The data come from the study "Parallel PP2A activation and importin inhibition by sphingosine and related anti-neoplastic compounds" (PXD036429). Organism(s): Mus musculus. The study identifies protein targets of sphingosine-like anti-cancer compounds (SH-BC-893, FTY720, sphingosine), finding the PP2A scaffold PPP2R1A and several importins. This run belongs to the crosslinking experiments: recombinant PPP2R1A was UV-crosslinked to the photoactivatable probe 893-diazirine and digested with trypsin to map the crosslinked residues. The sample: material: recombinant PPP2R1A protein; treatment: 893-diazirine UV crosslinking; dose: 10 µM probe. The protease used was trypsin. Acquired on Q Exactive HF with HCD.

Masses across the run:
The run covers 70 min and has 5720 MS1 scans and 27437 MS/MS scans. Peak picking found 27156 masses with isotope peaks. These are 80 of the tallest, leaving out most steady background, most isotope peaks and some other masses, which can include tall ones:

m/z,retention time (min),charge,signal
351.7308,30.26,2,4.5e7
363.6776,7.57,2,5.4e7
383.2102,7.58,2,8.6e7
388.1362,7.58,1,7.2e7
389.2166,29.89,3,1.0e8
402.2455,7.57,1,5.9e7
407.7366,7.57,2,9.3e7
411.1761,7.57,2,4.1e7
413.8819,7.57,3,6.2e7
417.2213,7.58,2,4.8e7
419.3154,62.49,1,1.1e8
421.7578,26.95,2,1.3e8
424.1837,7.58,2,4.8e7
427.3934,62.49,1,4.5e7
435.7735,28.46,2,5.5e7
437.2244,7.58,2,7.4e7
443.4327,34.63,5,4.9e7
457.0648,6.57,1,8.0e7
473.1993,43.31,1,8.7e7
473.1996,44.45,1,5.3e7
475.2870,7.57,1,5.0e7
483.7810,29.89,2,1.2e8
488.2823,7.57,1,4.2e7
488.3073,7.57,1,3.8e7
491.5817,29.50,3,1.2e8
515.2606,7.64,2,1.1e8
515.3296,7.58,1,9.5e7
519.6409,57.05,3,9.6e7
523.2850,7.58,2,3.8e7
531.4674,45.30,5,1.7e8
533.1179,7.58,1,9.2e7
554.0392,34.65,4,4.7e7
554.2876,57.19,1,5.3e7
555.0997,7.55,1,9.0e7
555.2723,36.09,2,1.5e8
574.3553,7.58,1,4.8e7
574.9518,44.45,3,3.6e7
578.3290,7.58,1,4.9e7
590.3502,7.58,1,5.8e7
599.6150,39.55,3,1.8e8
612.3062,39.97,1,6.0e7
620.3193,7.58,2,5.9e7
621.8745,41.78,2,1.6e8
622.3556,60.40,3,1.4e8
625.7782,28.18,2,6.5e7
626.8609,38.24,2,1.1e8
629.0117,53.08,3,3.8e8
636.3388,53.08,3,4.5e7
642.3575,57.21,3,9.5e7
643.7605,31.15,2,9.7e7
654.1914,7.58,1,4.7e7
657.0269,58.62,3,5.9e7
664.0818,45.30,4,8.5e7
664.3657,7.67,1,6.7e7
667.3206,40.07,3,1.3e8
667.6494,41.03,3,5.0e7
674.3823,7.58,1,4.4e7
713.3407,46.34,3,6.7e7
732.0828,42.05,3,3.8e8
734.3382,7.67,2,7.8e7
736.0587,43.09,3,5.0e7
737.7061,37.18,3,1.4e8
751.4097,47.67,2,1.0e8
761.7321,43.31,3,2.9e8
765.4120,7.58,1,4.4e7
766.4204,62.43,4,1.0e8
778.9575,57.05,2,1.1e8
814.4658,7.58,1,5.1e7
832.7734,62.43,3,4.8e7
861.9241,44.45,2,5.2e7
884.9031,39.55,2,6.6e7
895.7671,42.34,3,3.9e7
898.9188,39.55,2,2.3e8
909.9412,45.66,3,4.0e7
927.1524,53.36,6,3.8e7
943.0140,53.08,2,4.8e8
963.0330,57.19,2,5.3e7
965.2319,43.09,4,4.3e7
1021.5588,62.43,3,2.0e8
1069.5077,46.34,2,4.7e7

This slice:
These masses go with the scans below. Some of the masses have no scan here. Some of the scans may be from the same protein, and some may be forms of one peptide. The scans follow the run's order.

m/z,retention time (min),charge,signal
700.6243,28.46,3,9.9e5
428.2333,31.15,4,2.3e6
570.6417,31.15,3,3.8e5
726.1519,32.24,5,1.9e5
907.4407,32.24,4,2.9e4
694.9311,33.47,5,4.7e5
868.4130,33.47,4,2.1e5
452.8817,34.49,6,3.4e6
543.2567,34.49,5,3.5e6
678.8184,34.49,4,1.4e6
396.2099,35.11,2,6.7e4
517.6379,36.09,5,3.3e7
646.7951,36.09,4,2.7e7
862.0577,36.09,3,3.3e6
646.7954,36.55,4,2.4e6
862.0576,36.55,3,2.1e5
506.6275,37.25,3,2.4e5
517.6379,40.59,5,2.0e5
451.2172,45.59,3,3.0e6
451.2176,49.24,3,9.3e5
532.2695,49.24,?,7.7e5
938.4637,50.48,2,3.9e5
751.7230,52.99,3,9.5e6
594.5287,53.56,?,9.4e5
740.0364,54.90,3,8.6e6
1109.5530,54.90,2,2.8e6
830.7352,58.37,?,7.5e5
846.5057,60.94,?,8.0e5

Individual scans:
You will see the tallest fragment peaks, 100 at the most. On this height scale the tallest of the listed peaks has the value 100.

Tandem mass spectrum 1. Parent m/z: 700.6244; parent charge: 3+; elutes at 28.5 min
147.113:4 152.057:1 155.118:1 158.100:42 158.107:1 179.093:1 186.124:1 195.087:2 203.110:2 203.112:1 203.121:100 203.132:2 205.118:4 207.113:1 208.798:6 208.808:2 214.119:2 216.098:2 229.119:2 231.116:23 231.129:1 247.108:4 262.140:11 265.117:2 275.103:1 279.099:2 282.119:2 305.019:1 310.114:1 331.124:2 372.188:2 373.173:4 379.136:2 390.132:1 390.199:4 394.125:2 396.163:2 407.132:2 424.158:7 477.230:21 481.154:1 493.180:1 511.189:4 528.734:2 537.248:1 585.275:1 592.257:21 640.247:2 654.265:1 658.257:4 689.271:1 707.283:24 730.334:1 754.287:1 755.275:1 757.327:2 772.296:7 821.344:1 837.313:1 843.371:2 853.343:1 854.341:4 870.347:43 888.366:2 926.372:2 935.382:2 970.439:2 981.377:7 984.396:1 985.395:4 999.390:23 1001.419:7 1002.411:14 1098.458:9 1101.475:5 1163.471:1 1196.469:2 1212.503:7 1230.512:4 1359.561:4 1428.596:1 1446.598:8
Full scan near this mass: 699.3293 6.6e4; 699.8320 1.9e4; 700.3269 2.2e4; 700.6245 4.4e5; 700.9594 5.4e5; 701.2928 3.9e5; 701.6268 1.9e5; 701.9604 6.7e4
Explained peaks: 147.113 -> y1, 262.140 -> y2, 390.199 -> y3, 477.230 -> y4, 592.257 -> y5, 707.283 -> y6, 870.347 -> y7, 999.390 -> y8, 1098.458 -> y9, 1212.503 -> y10, 1359.561 -> y11, 1446.598 -> y12, 935.382 -> y16^2, 231.116 -> b2, 654.265 -> b6, 888.366 -> b8, 1002.411 -> b9, 1101.475 -> b10, 1230.512 -> b11, 372.188 -> y3-H2O, 373.173 -> y3-NH3, 689.271 -> y6-H2O, 981.377 -> y8-H2O, 1428.596 -> y12-H2O, 926.372 -> y16-H2O^2, 984.396 -> b9-H2O, 203.121 -> a2, 186.124 -> int VN-CO, 195.087 -> int GH, 214.119 -> int VN, 216.098 -> int SQ, 229.119 -> int VE, 279.099 -> int YD, 282.119 -> int GHS, 310.114 -> int N(deam)GH, 331.124 -> int DSQ, 394.125 -> int YDD, 424.158 -> int NN(deam)GH, 481.154 -> int YDDS
First choice: MVNN(deam)GHSFNVEYDDSQDK
Certainty: favoured, 80%
Lower-ranked matches: MVN(deam)NGHSFNVEYDDSQDK (outside chance, 15%)
Source protein: Carbonic anhydrase 2 (CA2, P00921, Bos taurus), a common contaminant

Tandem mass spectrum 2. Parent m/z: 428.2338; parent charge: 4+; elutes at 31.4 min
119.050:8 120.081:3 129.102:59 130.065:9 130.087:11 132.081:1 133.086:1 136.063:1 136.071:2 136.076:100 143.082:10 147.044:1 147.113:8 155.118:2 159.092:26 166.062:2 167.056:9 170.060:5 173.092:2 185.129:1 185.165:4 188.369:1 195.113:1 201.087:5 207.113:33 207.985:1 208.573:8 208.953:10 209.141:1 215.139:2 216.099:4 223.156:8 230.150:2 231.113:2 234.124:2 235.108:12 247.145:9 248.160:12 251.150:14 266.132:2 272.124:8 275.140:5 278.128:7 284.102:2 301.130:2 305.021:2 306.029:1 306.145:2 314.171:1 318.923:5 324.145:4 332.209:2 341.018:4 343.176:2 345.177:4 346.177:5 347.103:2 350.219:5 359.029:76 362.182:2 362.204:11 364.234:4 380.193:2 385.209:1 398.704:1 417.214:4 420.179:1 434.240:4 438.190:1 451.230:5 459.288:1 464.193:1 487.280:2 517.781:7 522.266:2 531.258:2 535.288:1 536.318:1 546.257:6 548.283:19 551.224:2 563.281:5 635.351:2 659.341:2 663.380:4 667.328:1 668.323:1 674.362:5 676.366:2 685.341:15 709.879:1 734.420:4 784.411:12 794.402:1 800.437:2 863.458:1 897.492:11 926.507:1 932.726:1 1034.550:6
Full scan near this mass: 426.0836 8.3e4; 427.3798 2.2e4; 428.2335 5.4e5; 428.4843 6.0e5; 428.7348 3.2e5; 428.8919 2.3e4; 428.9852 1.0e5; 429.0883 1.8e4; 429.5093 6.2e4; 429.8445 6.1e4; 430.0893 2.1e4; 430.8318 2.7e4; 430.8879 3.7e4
Explained peaks: 147.113 -> y1, 248.160 -> y2, 362.204 -> y3, 548.283 -> y4, 685.341 -> y5, 343.176 -> y5^2, 784.411 -> y6, 897.492 -> y7, 1034.550 -> y8, 517.781 -> y8^2, 674.362 -> y11^2, 709.879 -> y12^2, 434.240 -> b4, 563.281 -> b5, 676.366 -> b6, 926.507 -> b8, 129.102 -> y1-H2O, 130.087 -> y1-NH3, 230.150 -> y2-H2O, 345.177 -> y3-NH3, 173.092 -> y3-NH3^2, 531.258 -> y4-NH3, 266.132 -> y4-NH3^2, 667.328 -> y5-H2O, 275.140 -> b2-NH3, 346.177 -> b3-NH3, 417.214 -> b4-NH3, 546.257 -> b5-NH3, 659.341 -> b6-NH3, 398.704 -> b7-NH3^2, 535.288 -> a5, 143.082 -> int AA, 201.087 -> int AE, 207.113 -> int YA-CO, 216.099 -> int NT, 223.156 -> int LH-CO, 235.108 -> int YA, 251.150 -> int LH, 272.124 -> int AAE, 301.130 -> int WN, 306.145 -> int YAA, 314.171 -> int AEL, 324.145 -> int HW, 350.219 -> int HLV, 362.182 -> int ELH-H2O, 364.234 -> int LHL, 380.193 -> int ELH, 385.209 -> int AAEL, 438.190 -> int HWN, 451.230 -> int AELH, 487.280 -> int HLVH, 136.076 -> Imm-Y, 159.092 -> Imm-W
First choice: KYAAELHLVHWNTK
Certainty: secure, 99%
Lower-ranked matches: n/a
Source protein: Carbonic anhydrase 2 (CA2, P00921, Bos taurus), a common contaminant

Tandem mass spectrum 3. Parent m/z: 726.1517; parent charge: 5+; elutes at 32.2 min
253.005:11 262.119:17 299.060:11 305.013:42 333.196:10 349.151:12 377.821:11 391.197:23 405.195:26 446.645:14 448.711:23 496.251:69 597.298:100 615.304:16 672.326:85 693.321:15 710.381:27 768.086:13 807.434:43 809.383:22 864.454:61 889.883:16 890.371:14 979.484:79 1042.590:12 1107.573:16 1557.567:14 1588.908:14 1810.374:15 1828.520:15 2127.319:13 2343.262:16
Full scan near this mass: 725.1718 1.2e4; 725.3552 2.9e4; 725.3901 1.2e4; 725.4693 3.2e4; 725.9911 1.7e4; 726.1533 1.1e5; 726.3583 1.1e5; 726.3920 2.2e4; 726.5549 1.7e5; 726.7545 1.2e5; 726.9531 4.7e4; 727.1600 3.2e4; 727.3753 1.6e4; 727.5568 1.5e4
Explained peaks: 496.251 -> y4, 597.298 -> y5, 710.381 -> y6, 807.434 -> y7, 864.454 -> y8, 979.484 -> y9, 1107.573 -> y10, 615.304 -> b5, 672.326 -> b6, 809.383 -> b7, 405.195 -> b7^2, 448.711 -> b8^2, 693.321 -> b12^2, 889.883 -> b15^2, 262.119 -> int FN, 349.151 -> int SFN
First choice: RMVNNGHSFNVEYDDSQDKAVLKDGPLTGTYR
Certainty: probable, 90%
Lower-ranked matches: n/a
Source protein: Carbonic anhydrase 2 (CA2, P00921, Bos taurus), a common contaminant

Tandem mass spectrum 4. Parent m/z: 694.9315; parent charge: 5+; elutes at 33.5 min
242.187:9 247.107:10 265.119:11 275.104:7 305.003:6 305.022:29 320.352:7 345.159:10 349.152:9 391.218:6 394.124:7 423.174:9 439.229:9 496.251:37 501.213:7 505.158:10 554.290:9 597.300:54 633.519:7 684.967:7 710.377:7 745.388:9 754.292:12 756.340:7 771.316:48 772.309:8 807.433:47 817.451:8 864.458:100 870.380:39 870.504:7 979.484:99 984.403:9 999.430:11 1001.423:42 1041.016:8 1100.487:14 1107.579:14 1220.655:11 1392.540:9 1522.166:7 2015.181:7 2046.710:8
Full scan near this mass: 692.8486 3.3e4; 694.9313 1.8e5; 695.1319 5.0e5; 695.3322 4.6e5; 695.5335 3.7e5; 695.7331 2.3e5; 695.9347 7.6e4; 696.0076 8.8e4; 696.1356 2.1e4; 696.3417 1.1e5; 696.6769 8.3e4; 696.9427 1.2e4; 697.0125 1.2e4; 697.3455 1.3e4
Compared with scan 3, this peptide measures about 156.10 Da lighter. Recurring here: scan 3's y4, y5, y6, y7, y8, y9 and y10.
Explained peaks: 439.229 -> y3, 496.251 -> y4, 597.300 -> y5, 710.377 -> y6, 807.433 -> y7, 864.458 -> y8, 979.484 -> y9, 1107.579 -> y10, 554.290 -> y10^2, 1220.655 -> y11, 817.451 -> y15^2, 345.159 -> b3, 1001.423 -> b9, 501.213 -> b9^2, 1100.487 -> b10, 984.403 -> b9-NH3, 242.187 -> int LK, 247.107 -> int TY-H2O, 265.119 -> int TY, 349.152 -> int SFN, 394.124 -> int YDD, 423.174 -> int NNGH
First choice: MVNNGHSFNVEYDDSQDKAVLKDGPLTGTYR
Certainty: probable, 90%
Lower-ranked matches: n/a
Source protein: Carbonic anhydrase 2 (CA2, P00921, Bos taurus), a common contaminant

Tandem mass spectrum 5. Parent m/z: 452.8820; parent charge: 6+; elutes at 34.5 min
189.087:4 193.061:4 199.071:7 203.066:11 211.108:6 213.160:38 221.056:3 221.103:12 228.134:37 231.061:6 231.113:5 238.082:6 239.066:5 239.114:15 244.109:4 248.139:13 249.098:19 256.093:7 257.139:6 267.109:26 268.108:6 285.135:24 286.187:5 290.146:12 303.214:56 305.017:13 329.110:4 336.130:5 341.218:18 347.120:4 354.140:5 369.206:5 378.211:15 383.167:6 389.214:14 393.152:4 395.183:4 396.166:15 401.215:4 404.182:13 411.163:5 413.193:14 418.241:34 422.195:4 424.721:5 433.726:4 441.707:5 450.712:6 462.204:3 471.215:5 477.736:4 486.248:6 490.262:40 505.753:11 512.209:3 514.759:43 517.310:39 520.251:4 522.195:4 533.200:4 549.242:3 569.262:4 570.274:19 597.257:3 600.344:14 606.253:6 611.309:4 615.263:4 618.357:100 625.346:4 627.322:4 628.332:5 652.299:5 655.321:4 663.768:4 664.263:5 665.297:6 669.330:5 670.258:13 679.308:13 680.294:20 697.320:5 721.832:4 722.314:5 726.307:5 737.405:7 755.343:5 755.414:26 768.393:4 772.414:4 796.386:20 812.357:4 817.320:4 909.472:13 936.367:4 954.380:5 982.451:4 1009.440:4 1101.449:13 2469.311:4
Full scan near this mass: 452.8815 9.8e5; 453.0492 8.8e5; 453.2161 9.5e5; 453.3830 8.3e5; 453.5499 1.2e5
Explained peaks: 303.214 -> y2, 418.241 -> y3, 517.310 -> y4, 618.357 -> y5, 755.414 -> y6, 378.211 -> y6^2, 486.248 -> y8^2, 514.759 -> y9^2, 213.160 -> b2, 341.218 -> b3, 625.346 -> b5, 772.414 -> b6, 909.472 -> b7, 286.187 -> y2-NH3, 401.215 -> y3-NH3, 600.344 -> y5-H2O, 737.405 -> y6-H2O, 369.206 -> y6-H2O^2, 433.726 -> y7-H2O^2, 477.736 -> y8-NH3^2, 505.753 -> y9-H2O^2, 570.274 -> y10-NH3^2, 203.066 -> int SD, 221.103 -> int HT-H2O, 228.134 -> int VQ, 231.061 -> int DD, 239.114 -> int HT, 244.109 -> int WG, 249.098 -> int EH-H2O, 257.139 -> int FH-CO, 267.109 -> int EH, 285.135 -> int FH, 336.130 -> int SEH-H2O, 347.120 -> int GSSD, 354.140 -> int SEH, 411.163 -> int GSEH, 413.193 -> int QFH, 422.195 -> int HFH, 471.215 -> int FHW, 569.262 -> int FHFH
First choice: LVQFHFHWGSSDDQGSEHTVDRK
Certainty: secure, 99%
Lower-ranked matches: n/a
Source protein: Carbonic anhydrase 2 (CA2, P00921, Bos taurus), a common contaminant

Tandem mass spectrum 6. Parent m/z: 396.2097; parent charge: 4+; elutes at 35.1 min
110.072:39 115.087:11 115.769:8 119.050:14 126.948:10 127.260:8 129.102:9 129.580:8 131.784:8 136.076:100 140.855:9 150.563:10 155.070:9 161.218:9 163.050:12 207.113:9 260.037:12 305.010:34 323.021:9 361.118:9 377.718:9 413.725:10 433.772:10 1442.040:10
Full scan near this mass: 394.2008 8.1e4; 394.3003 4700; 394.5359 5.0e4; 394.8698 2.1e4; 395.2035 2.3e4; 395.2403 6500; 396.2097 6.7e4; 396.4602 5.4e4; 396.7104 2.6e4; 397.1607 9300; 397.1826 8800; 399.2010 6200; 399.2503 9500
Explained peaks: 110.072 -> Imm-H, 136.076 -> Imm-Y
First choice: KYAAELHLVHWNT
Certainty: uncertain, 45%
Lower-ranked matches: n/a
Source protein: Carbonic anhydrase 2 (CA2, P00921, Bos taurus), a common contaminant, if the peptide is right

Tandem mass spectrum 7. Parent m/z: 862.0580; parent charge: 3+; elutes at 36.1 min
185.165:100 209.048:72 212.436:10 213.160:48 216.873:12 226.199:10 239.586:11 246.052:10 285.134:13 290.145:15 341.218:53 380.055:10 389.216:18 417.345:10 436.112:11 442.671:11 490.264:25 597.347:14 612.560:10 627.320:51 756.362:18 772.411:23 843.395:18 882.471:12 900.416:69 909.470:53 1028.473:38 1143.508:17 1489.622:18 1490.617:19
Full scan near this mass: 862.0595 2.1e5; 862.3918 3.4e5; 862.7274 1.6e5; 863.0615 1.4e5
Relative to scan 5, this peptide measures about 128.10 Da lighter. Shared peaks include scan 5's b2, b3, b6 and b7. Shifted by that mass: scan 5's y3 to 290.145 (y2 here), y4 to 389.216 (y3 here), y5 to 490.264 (y4 here), y6 to 627.320 (y5 here).
Explained peaks: 290.145 -> y2, 389.216 -> y3, 490.264 -> y4, 627.320 -> y5, 756.362 -> y6, 843.395 -> y7, 900.416 -> y8, 1028.473 -> y9, 1143.508 -> y10, 1489.622 -> y14, 213.160 -> b2, 341.218 -> b3, 772.411 -> b6, 909.470 -> b7, 185.165 -> a2, 285.134 -> int FH, 1490.617 -> y14 iso1
First choice: LVQFHFHWGSSDDQGSEHTVDR
Certainty: secure, 99%
Lower-ranked matches: n/a
Source protein: Carbonic anhydrase 2 (CA2, P00921, Bos taurus), a common contaminant

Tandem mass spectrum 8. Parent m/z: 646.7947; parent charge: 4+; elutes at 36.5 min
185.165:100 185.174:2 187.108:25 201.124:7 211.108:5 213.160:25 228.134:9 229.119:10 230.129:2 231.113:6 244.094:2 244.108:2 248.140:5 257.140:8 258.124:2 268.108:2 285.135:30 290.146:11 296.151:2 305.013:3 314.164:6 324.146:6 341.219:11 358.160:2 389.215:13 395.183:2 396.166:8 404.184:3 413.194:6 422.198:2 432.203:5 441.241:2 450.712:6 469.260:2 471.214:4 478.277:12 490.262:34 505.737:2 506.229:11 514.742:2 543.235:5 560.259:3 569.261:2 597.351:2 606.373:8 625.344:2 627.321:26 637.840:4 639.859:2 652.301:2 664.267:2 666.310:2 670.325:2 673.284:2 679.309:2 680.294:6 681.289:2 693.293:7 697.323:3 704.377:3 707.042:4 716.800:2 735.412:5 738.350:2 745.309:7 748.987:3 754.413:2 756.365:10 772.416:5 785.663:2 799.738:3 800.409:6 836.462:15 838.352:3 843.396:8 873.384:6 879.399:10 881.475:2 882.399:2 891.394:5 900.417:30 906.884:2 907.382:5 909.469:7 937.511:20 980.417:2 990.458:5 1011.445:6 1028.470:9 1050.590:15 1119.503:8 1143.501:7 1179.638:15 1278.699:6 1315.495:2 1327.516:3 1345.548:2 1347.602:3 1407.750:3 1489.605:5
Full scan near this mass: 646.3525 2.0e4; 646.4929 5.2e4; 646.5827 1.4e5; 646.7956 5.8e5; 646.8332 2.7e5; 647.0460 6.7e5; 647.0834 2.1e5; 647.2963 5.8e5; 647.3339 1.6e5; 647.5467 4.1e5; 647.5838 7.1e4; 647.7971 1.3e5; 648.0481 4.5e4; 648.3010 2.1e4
The same neutral mass as scan 7, at another charge and at about the same time. Recurring here: that scan's y4, y5, y6, y7, y8, y9, y10 and y14.
Explained peaks: 290.146 -> y2, 389.215 -> y3, 490.262 -> y4, 627.321 -> y5, 314.164 -> y5^2, 756.365 -> y6, 843.396 -> y7, 422.198 -> y7^2, 900.417 -> y8, 450.712 -> y8^2, 1028.470 -> y9, 514.742 -> y9^2, 1143.501 -> y10, 673.284 -> y12^2, 716.800 -> y13^2, 1489.605 -> y14, 745.309 -> y14^2, 838.352 -> y15^2, 906.884 -> y16^2, 980.417 -> y17^2, 213.160 -> b2, 341.219 -> b3, 625.344 -> b5, 772.416 -> b6, 909.469 -> b7, 738.350 -> y6-H2O, 413.194 -> y7-H2O^2, 882.399 -> y8-H2O, 1011.445 -> y9-NH3, 505.737 -> y9-H2O^2, 506.229 -> y9-NH3^2, 185.165 -> a2, 597.351 -> a5, 881.475 -> a7, 201.124 -> int TV, 228.134 -> int VQ, 244.094 -> int DQ, 244.108 -> int WG, 257.140 -> int FH-CO, 285.135 -> int FH, 296.151 -> int HW-CO, 324.146 -> int HW, 432.203 -> int FHF, 471.214 -> int FHW, 560.259 -> int QFHF, 569.261 -> int FHFH
First choice: LVQFHFHWGSSDDQGSEHTVDR
Certainty: secure, 99%
Lower-ranked matches: n/a
Source protein: Carbonic anhydrase 2 (CA2, P00921, Bos taurus), a common contaminant

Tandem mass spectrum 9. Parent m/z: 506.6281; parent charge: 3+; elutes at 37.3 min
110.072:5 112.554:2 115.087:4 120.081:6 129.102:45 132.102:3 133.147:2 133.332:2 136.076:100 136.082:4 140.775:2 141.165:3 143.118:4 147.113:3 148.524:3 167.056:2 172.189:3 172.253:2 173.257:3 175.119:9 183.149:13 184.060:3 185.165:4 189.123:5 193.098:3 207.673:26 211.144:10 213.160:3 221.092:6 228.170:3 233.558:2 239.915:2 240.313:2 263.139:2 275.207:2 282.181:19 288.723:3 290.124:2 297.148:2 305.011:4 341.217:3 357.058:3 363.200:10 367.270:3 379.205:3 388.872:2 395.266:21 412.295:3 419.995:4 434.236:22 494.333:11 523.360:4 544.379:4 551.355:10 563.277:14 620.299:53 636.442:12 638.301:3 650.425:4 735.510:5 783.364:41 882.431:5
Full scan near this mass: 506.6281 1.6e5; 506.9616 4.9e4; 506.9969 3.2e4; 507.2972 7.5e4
Explained peaks: 175.119 -> y1, 363.200 -> y3, 434.236 -> y4, 563.277 -> y5, 620.299 -> y6, 783.364 -> y7, 882.431 -> y8, 523.360 -> b5, 636.442 -> b6, 735.510 -> b7, 183.149 -> int PL-CO, 185.165 -> int LV-CO, 193.098 -> int YG-CO, 211.144 -> int PL, 213.160 -> int LV, 221.092 -> int YG, 263.139 -> int VY, 282.181 -> int PLA, 395.266 -> int PLAL, 494.333 -> int PLALV, 136.076 -> Imm-Y
First choice: LKPLALVYGEATSR
Certainty: secure, 99%
Lower-ranked matches: n/a
Source protein: Carbonic anhydrase 2 (CA2, P00921, Bos taurus), a common contaminant

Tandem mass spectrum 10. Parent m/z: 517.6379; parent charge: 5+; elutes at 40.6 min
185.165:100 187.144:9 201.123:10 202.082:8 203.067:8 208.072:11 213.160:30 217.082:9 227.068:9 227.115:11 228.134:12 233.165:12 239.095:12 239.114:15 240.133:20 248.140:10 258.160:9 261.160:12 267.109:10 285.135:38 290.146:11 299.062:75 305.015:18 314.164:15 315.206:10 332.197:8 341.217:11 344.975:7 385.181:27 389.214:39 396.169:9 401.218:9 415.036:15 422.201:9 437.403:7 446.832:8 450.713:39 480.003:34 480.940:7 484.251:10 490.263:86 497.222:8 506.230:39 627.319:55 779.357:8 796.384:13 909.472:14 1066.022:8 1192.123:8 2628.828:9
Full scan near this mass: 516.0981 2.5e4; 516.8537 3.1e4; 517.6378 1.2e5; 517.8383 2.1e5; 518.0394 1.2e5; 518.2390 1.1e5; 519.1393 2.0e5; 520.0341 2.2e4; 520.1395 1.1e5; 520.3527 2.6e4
The same neutral mass as scan 7, at another charge, but 5 min later. Shared peaks include that scan's b2, b3, b7, y2, y3, y4 and y5.
Explained peaks: 290.146 -> y2, 389.214 -> y3, 490.263 -> y4, 627.319 -> y5, 314.164 -> y5^2, 422.201 -> y7^2, 450.713 -> y8^2, 213.160 -> b2, 341.217 -> b3, 909.472 -> b7, 506.230 -> y9-NH3^2, 185.165 -> a2, 201.123 -> int TV, 203.067 -> int SD, 217.082 -> int SE, 228.134 -> int VQ, 239.114 -> int HT, 267.109 -> int EH, 285.135 -> int FH
First choice: LVQFHFHWGSSDDQGSEHTVDR
Certainty: probable, 90%
Lower-ranked matches: n/a
Source protein: Carbonic anhydrase 2 (CA2, P00921, Bos taurus), a common contaminant

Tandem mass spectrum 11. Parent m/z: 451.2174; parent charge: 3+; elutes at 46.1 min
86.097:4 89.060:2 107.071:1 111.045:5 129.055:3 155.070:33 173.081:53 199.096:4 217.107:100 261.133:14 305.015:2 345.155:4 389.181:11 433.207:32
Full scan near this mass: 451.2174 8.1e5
Explained peaks: 217.107 -> y5^2, 433.207 -> b4
First choice: FGVESGDARGSGGR
Certainty: uncertain, 60%
Lower-ranked matches: n/a
Source protein: Cytochrome P450 26C1 (Cyp26c1, B2RXA7), if the peptide is right

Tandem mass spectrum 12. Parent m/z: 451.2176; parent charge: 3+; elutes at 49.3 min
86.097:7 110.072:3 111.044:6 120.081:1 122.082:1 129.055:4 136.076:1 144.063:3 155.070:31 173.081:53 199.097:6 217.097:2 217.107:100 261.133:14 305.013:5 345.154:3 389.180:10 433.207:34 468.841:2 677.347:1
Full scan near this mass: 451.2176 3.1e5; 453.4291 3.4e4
Explained peaks: 217.107 -> y5^2, 433.207 -> b4, 120.081 -> Imm-F
First choice: FGVESGDARGSGGR
Certainty: uncertain, 45%
Lower-ranked matches: n/a
Source protein: Cytochrome P450 26C1 (Cyp26c1, B2RXA7), if the peptide is right

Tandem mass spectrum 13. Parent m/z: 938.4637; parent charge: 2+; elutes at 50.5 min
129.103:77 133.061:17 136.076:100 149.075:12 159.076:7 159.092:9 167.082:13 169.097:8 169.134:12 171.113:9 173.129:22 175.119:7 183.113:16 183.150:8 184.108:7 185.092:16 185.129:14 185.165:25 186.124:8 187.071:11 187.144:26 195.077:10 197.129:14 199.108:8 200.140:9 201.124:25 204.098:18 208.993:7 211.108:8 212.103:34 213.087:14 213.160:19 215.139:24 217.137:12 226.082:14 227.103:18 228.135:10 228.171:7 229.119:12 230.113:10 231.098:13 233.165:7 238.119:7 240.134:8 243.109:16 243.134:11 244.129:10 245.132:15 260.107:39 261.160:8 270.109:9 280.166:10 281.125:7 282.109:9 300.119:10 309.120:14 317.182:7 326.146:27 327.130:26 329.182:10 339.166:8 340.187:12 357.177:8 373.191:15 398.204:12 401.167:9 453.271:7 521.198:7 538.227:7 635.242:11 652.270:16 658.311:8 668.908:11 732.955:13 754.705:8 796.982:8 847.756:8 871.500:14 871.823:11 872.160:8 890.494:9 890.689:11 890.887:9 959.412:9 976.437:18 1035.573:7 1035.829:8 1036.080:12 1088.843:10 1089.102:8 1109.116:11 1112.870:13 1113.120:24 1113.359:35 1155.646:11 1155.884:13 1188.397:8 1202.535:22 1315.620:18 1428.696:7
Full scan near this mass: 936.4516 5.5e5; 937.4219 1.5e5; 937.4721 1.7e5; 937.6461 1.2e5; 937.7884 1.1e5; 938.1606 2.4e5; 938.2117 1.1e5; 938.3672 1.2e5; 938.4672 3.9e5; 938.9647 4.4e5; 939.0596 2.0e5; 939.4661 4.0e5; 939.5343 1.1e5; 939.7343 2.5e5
Explained peaks: 133.061 -> y1, 204.098 -> y2, 317.182 -> y3, 215.139 -> b2, 329.182 -> b3, 976.437 -> b9, 1202.535 -> b11, 1315.620 -> b12, 1428.696 -> b13, 187.071 -> y2-NH3, 197.129 -> b2-H2O, 959.412 -> b9-NH3, 187.144 -> a2
First choice: TLNFNAEGEPELLMLAN
Certainty: probable, 90%
Lower-ranked matches: n/a
Source protein: Carbonic anhydrase 2 (CA2, P00921, Bos taurus), a common contaminant

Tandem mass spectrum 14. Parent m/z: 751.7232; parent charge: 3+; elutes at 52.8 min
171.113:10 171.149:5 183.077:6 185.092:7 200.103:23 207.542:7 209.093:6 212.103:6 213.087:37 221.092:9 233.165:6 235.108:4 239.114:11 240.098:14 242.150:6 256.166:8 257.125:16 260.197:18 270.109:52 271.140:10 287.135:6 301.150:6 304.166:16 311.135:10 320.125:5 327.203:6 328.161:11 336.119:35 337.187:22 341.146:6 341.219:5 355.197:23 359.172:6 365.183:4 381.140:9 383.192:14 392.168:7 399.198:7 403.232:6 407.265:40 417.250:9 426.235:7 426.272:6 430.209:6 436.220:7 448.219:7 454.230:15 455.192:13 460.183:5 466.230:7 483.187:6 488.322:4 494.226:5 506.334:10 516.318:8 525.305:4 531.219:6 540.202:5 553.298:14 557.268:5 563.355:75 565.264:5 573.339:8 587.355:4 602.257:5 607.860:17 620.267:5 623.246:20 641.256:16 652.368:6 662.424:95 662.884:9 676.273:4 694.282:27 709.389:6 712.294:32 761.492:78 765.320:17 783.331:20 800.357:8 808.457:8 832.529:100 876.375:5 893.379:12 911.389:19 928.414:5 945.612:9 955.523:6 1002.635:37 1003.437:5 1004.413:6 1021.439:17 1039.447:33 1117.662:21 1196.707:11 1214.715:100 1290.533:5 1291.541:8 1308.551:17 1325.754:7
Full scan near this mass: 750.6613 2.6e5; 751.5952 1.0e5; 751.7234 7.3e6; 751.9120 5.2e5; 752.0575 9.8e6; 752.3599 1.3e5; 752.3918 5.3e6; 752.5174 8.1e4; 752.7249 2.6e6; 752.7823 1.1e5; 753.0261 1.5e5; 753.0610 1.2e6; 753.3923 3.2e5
Explained peaks: 260.197 -> y2, 407.265 -> y3, 506.334 -> y4, 563.355 -> y5, 662.424 -> y6, 761.492 -> y7, 832.529 -> y8, 945.612 -> y9, 1002.635 -> y10, 1117.662 -> y11, 1214.715 -> y12, 607.860 -> y12^2, 221.092 -> b2, 336.119 -> b3, 483.187 -> b4, 641.256 -> b6, 712.294 -> b7, 783.331 -> b8, 911.389 -> b9, 1039.447 -> b10, 1308.551 -> b13, 488.322 -> y4-H2O, 1196.707 -> y12-H2O, 1325.754 -> y13-NH3, 662.884 -> y13-H2O^2, 623.246 -> b6-H2O, 694.282 -> b7-H2O, 765.320 -> b8-H2O, 893.379 -> b9-H2O, 1021.439 -> b10-H2O, 1290.533 -> b13-H2O, 455.192 -> a4, 171.113 -> int GL, 185.092 -> int PD-CO, 200.103 -> int AQ, 213.087 -> int PD, 242.150 -> int GLA, 256.166 -> int VVG, 257.125 -> int QQ, 270.109 -> int PDG, 271.140 -> int AAQ, 301.150 -> int GTAA, 304.166 -> int GVF, 320.125 -> int GDF, 327.203 -> int AVVG, 328.161 -> int AQQ, 341.146 -> int QPD, 341.219 -> int GLAV, 383.192 -> int PDGL, 399.198 -> int AAQQ, 403.232 -> int VGVF, 417.250 -> int GVFL, 454.230 -> int PDGLA, 553.298 -> int PDGLAV
First choice: YGDFGTAAQQPDGLAVVGVFLK
Certainty: secure, 99%
Lower-ranked matches: n/a
Source protein: Carbonic anhydrase 2 (CA2, P00921, Bos taurus), a common contaminant

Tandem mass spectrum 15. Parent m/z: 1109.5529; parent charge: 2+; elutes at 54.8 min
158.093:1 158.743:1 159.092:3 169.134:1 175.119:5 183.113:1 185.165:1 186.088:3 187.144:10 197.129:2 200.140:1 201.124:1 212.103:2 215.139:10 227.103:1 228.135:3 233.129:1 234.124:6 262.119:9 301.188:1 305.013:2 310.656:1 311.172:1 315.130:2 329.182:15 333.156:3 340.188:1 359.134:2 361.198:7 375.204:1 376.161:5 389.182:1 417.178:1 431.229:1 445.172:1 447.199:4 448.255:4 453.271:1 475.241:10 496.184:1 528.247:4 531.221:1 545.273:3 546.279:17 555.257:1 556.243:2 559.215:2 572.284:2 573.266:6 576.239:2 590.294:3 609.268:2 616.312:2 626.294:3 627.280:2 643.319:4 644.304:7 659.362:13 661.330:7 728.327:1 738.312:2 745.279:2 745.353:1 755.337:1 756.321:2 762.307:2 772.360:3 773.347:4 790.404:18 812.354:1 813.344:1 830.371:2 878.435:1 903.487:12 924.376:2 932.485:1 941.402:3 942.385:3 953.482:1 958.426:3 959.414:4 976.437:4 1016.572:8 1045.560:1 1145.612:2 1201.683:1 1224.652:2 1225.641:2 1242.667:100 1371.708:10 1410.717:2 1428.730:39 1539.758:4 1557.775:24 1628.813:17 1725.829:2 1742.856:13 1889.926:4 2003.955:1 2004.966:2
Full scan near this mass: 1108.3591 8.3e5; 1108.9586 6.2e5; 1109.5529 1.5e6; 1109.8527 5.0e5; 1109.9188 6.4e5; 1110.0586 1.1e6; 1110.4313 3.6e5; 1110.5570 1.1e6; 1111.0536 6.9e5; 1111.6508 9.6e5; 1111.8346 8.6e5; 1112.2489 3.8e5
Against scan 13, the neutral mass is about 342.18 Da heavier. Shared peaks include scan 13's b2, b3 and b9. Shifted by that mass: scan 13's y1 to 475.241 (y3 here), y2 to 546.279 (y4 here), y3 to 659.362 (y5 here).
Explained peaks: 175.119 -> y1, 361.198 -> y2, 475.241 -> y3, 546.279 -> y4, 659.362 -> y5, 790.404 -> y6, 903.487 -> y7, 1016.572 -> y8, 1145.612 -> y9, 1242.667 -> y10, 1371.708 -> y11, 1428.730 -> y12, 1557.775 -> y13, 1628.813 -> y14, 1742.856 -> y15, 1889.926 -> y16, 2003.955 -> y17, 215.139 -> b2, 329.182 -> b3, 590.294 -> b5, 661.330 -> b6, 976.437 -> b9, 158.093 -> y1-NH3, 1224.652 -> y10-H2O, 1225.641 -> y10-NH3, 1539.758 -> y13-H2O, 197.129 -> b2-H2O, 311.172 -> b3-H2O, 572.284 -> b5-H2O, 573.266 -> b5-NH3, 643.319 -> b6-H2O, 644.304 -> b6-NH3, 772.360 -> b7-H2O, 773.347 -> b7-NH3, 830.371 -> b8-NH3, 958.426 -> b9-H2O, 959.414 -> b9-NH3, 187.144 -> a2, 301.188 -> a3, 186.088 -> int NA, 200.140 -> int LN-CO, 227.103 -> int EP, 228.135 -> int LN, 234.124 -> int NF-CO, 262.119 -> int NF, 315.130 -> int NAE, 333.156 -> int FNA, 340.188 -> int PEL, 375.204 -> int LNF, 376.161 -> int NFN, 447.199 -> int NFNA, 453.271 -> int PELL, 159.092 -> Imm-W, 2004.966 -> y17 iso1
First choice: TLNFNAEGEPELLMLANWR
Certainty: secure, 99%
Lower-ranked matches: n/a
Source protein: Carbonic anhydrase 2 (CA2, P00921, Bos taurus), a common contaminant

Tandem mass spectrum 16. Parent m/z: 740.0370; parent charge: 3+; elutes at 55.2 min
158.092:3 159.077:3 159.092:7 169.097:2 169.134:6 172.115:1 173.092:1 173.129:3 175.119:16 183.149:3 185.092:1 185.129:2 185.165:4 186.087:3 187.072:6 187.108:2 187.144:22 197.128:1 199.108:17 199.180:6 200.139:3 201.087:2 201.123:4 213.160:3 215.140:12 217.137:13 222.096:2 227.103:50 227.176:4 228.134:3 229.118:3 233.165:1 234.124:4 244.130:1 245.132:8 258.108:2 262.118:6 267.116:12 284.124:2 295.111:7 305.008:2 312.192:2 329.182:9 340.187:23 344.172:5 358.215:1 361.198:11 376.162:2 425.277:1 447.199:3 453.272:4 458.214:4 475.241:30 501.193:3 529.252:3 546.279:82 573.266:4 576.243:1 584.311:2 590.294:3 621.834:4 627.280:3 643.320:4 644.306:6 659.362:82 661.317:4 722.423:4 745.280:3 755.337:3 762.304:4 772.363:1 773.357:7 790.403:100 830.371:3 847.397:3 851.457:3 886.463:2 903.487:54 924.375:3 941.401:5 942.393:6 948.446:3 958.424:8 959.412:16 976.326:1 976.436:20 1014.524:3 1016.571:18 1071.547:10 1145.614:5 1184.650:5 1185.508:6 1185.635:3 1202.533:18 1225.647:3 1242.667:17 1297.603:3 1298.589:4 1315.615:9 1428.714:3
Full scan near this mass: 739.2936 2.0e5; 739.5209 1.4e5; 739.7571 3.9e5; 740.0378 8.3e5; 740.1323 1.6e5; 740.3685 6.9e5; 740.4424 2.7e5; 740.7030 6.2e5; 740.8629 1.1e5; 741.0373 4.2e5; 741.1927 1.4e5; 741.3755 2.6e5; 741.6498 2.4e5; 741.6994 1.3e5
Same neutral mass as scan 15, at another charge and at about the same time. Recurring here: scan 15's y3, y4, y5, y6, y7, y8, y9 and y10.
Explained peaks: 175.119 -> y1, 361.198 -> y2, 475.241 -> y3, 546.279 -> y4, 659.362 -> y5, 790.403 -> y6, 903.487 -> y7, 1016.571 -> y8, 1145.614 -> y9, 1242.667 -> y10, 621.834 -> y10^2, 215.140 -> b2, 329.182 -> b3, 590.294 -> b5, 847.397 -> b8, 976.436 -> b9, 1202.533 -> b11, 1315.615 -> b12, 158.092 -> y1-NH3, 344.172 -> y2-NH3, 458.214 -> y3-NH3, 529.252 -> y4-NH3, 886.463 -> y7-NH3, 1225.647 -> y10-NH3, 197.128 -> b2-H2O, 573.266 -> b5-NH3, 643.320 -> b6-H2O, 644.306 -> b6-NH3, 772.363 -> b7-H2O, 830.371 -> b8-NH3, 958.424 -> b9-H2O, 959.412 -> b9-NH3, 1185.508 -> b11-NH3, 1297.603 -> b12-H2O, 1298.589 -> b12-NH3, 187.144 -> a2, 948.446 -> a9, 159.077 -> int EG-CO, 173.092 -> int AE-CO, 185.129 -> int LA, 186.087 -> int NA, 187.072 -> int EG, 199.108 -> int EP-CO, 199.180 -> int LL-CO, 200.139 -> int LN-CO, 201.087 -> int AE, 217.137 -> int LM-CO, 227.103 -> int EP, 227.176 -> int LL, 228.134 -> int LN, 234.124 -> int NF-CO, 245.132 -> int LM, 258.108 -> int AEG, 262.118 -> int NF, 284.124 -> int GEP, 340.187 -> int PEL, 358.215 -> int LLM, 376.162 -> int NFN, 447.199 -> int NFNA, 453.272 -> int PELL, 584.311 -> int PELLM, 159.092 -> Imm-W
First choice: TLNFNAEGEPELLMLANWR
Certainty: secure, 99%
Lower-ranked matches: n/a
Source protein: Carbonic anhydrase 2 (CA2, P00921, Bos taurus), a common contaminant

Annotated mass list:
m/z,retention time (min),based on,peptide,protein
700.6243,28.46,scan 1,MVNN(deam)GHSFNVEYDDSQDK (site uncertain),"CA2 of Bos taurus, a contaminant"
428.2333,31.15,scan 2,KYAAELHLVHWNTK,"CA2 of Bos taurus, a contaminant"
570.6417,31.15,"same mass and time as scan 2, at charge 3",KYAAELHLVHWNTK,"CA2 of Bos taurus, a contaminant"
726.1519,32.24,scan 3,RMVNNGHSFNVEYDDSQDKAVLKDGPLTGTYR,"CA2 of Bos taurus, a contaminant"
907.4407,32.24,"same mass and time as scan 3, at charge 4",RMVNNGHSFNVEYDDSQDKAVLKDGPLTGTYR,"CA2 of Bos taurus, a contaminant"
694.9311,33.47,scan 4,MVNNGHSFNVEYDDSQDKAVLKDGPLTGTYR,"CA2 of Bos taurus, a contaminant"
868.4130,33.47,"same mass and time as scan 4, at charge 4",MVNNGHSFNVEYDDSQDKAVLKDGPLTGTYR,"CA2 of Bos taurus, a contaminant"
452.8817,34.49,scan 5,LVQFHFHWGSSDDQGSEHTVDRK,"CA2 of Bos taurus, a contaminant"
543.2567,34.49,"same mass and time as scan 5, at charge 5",LVQFHFHWGSSDDQGSEHTVDRK,"CA2 of Bos taurus, a contaminant"
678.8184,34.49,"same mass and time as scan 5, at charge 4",LVQFHFHWGSSDDQGSEHTVDRK,"CA2 of Bos taurus, a contaminant"
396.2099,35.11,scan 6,KYAAELHLVHWNT (only a guess),"CA2 of Bos taurus, a contaminant, if the peptide is right"
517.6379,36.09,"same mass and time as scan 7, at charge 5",LVQFHFHWGSSDDQGSEHTVDR,"CA2 of Bos taurus, a contaminant"
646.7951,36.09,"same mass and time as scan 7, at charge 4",LVQFHFHWGSSDDQGSEHTVDR,"CA2 of Bos taurus, a contaminant"
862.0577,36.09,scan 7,LVQFHFHWGSSDDQGSEHTVDR,"CA2 of Bos taurus, a contaminant"
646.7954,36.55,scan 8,LVQFHFHWGSSDDQGSEHTVDR,"CA2 of Bos taurus, a contaminant"
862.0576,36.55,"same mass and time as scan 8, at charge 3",LVQFHFHWGSSDDQGSEHTVDR,"CA2 of Bos taurus, a contaminant"
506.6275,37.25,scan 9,LKPLALVYGEATSR,"CA2 of Bos taurus, a contaminant"
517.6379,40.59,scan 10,LVQFHFHWGSSDDQGSEHTVDR,"CA2 of Bos taurus, a contaminant"
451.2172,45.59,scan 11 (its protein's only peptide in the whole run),FGVESGDARGSGGR (uncertain),"Cyp26c1, if the peptide is right (rests on one peptide)"
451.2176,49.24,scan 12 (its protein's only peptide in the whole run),FGVESGDARGSGGR (only a guess),"Cyp26c1, if the peptide is right (rests on one peptide)"
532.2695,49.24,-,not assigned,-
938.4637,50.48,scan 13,TLNFNAEGEPELLMLAN,"CA2 of Bos taurus, a contaminant"
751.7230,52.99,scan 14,YGDFGTAAQQPDGLAVVGVFLK,"CA2 of Bos taurus, a contaminant"
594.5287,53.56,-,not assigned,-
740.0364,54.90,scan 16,TLNFNAEGEPELLMLANWR,"CA2 of Bos taurus, a contaminant"
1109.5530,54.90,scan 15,TLNFNAEGEPELLMLANWR,"CA2 of Bos taurus, a contaminant"
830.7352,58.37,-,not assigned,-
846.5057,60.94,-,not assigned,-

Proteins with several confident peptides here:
- Scans 1, 2, 3, 4, 5, 7, 8, 9, 10, 13, 14, 15 and 16: 10 peptides of Carbonic anhydrase 2 (CA2, P00921, Bos taurus), a common contaminant. These scans cover residues 44-148 and 227-245 of its 260 residues. Scan 6 may belong here too.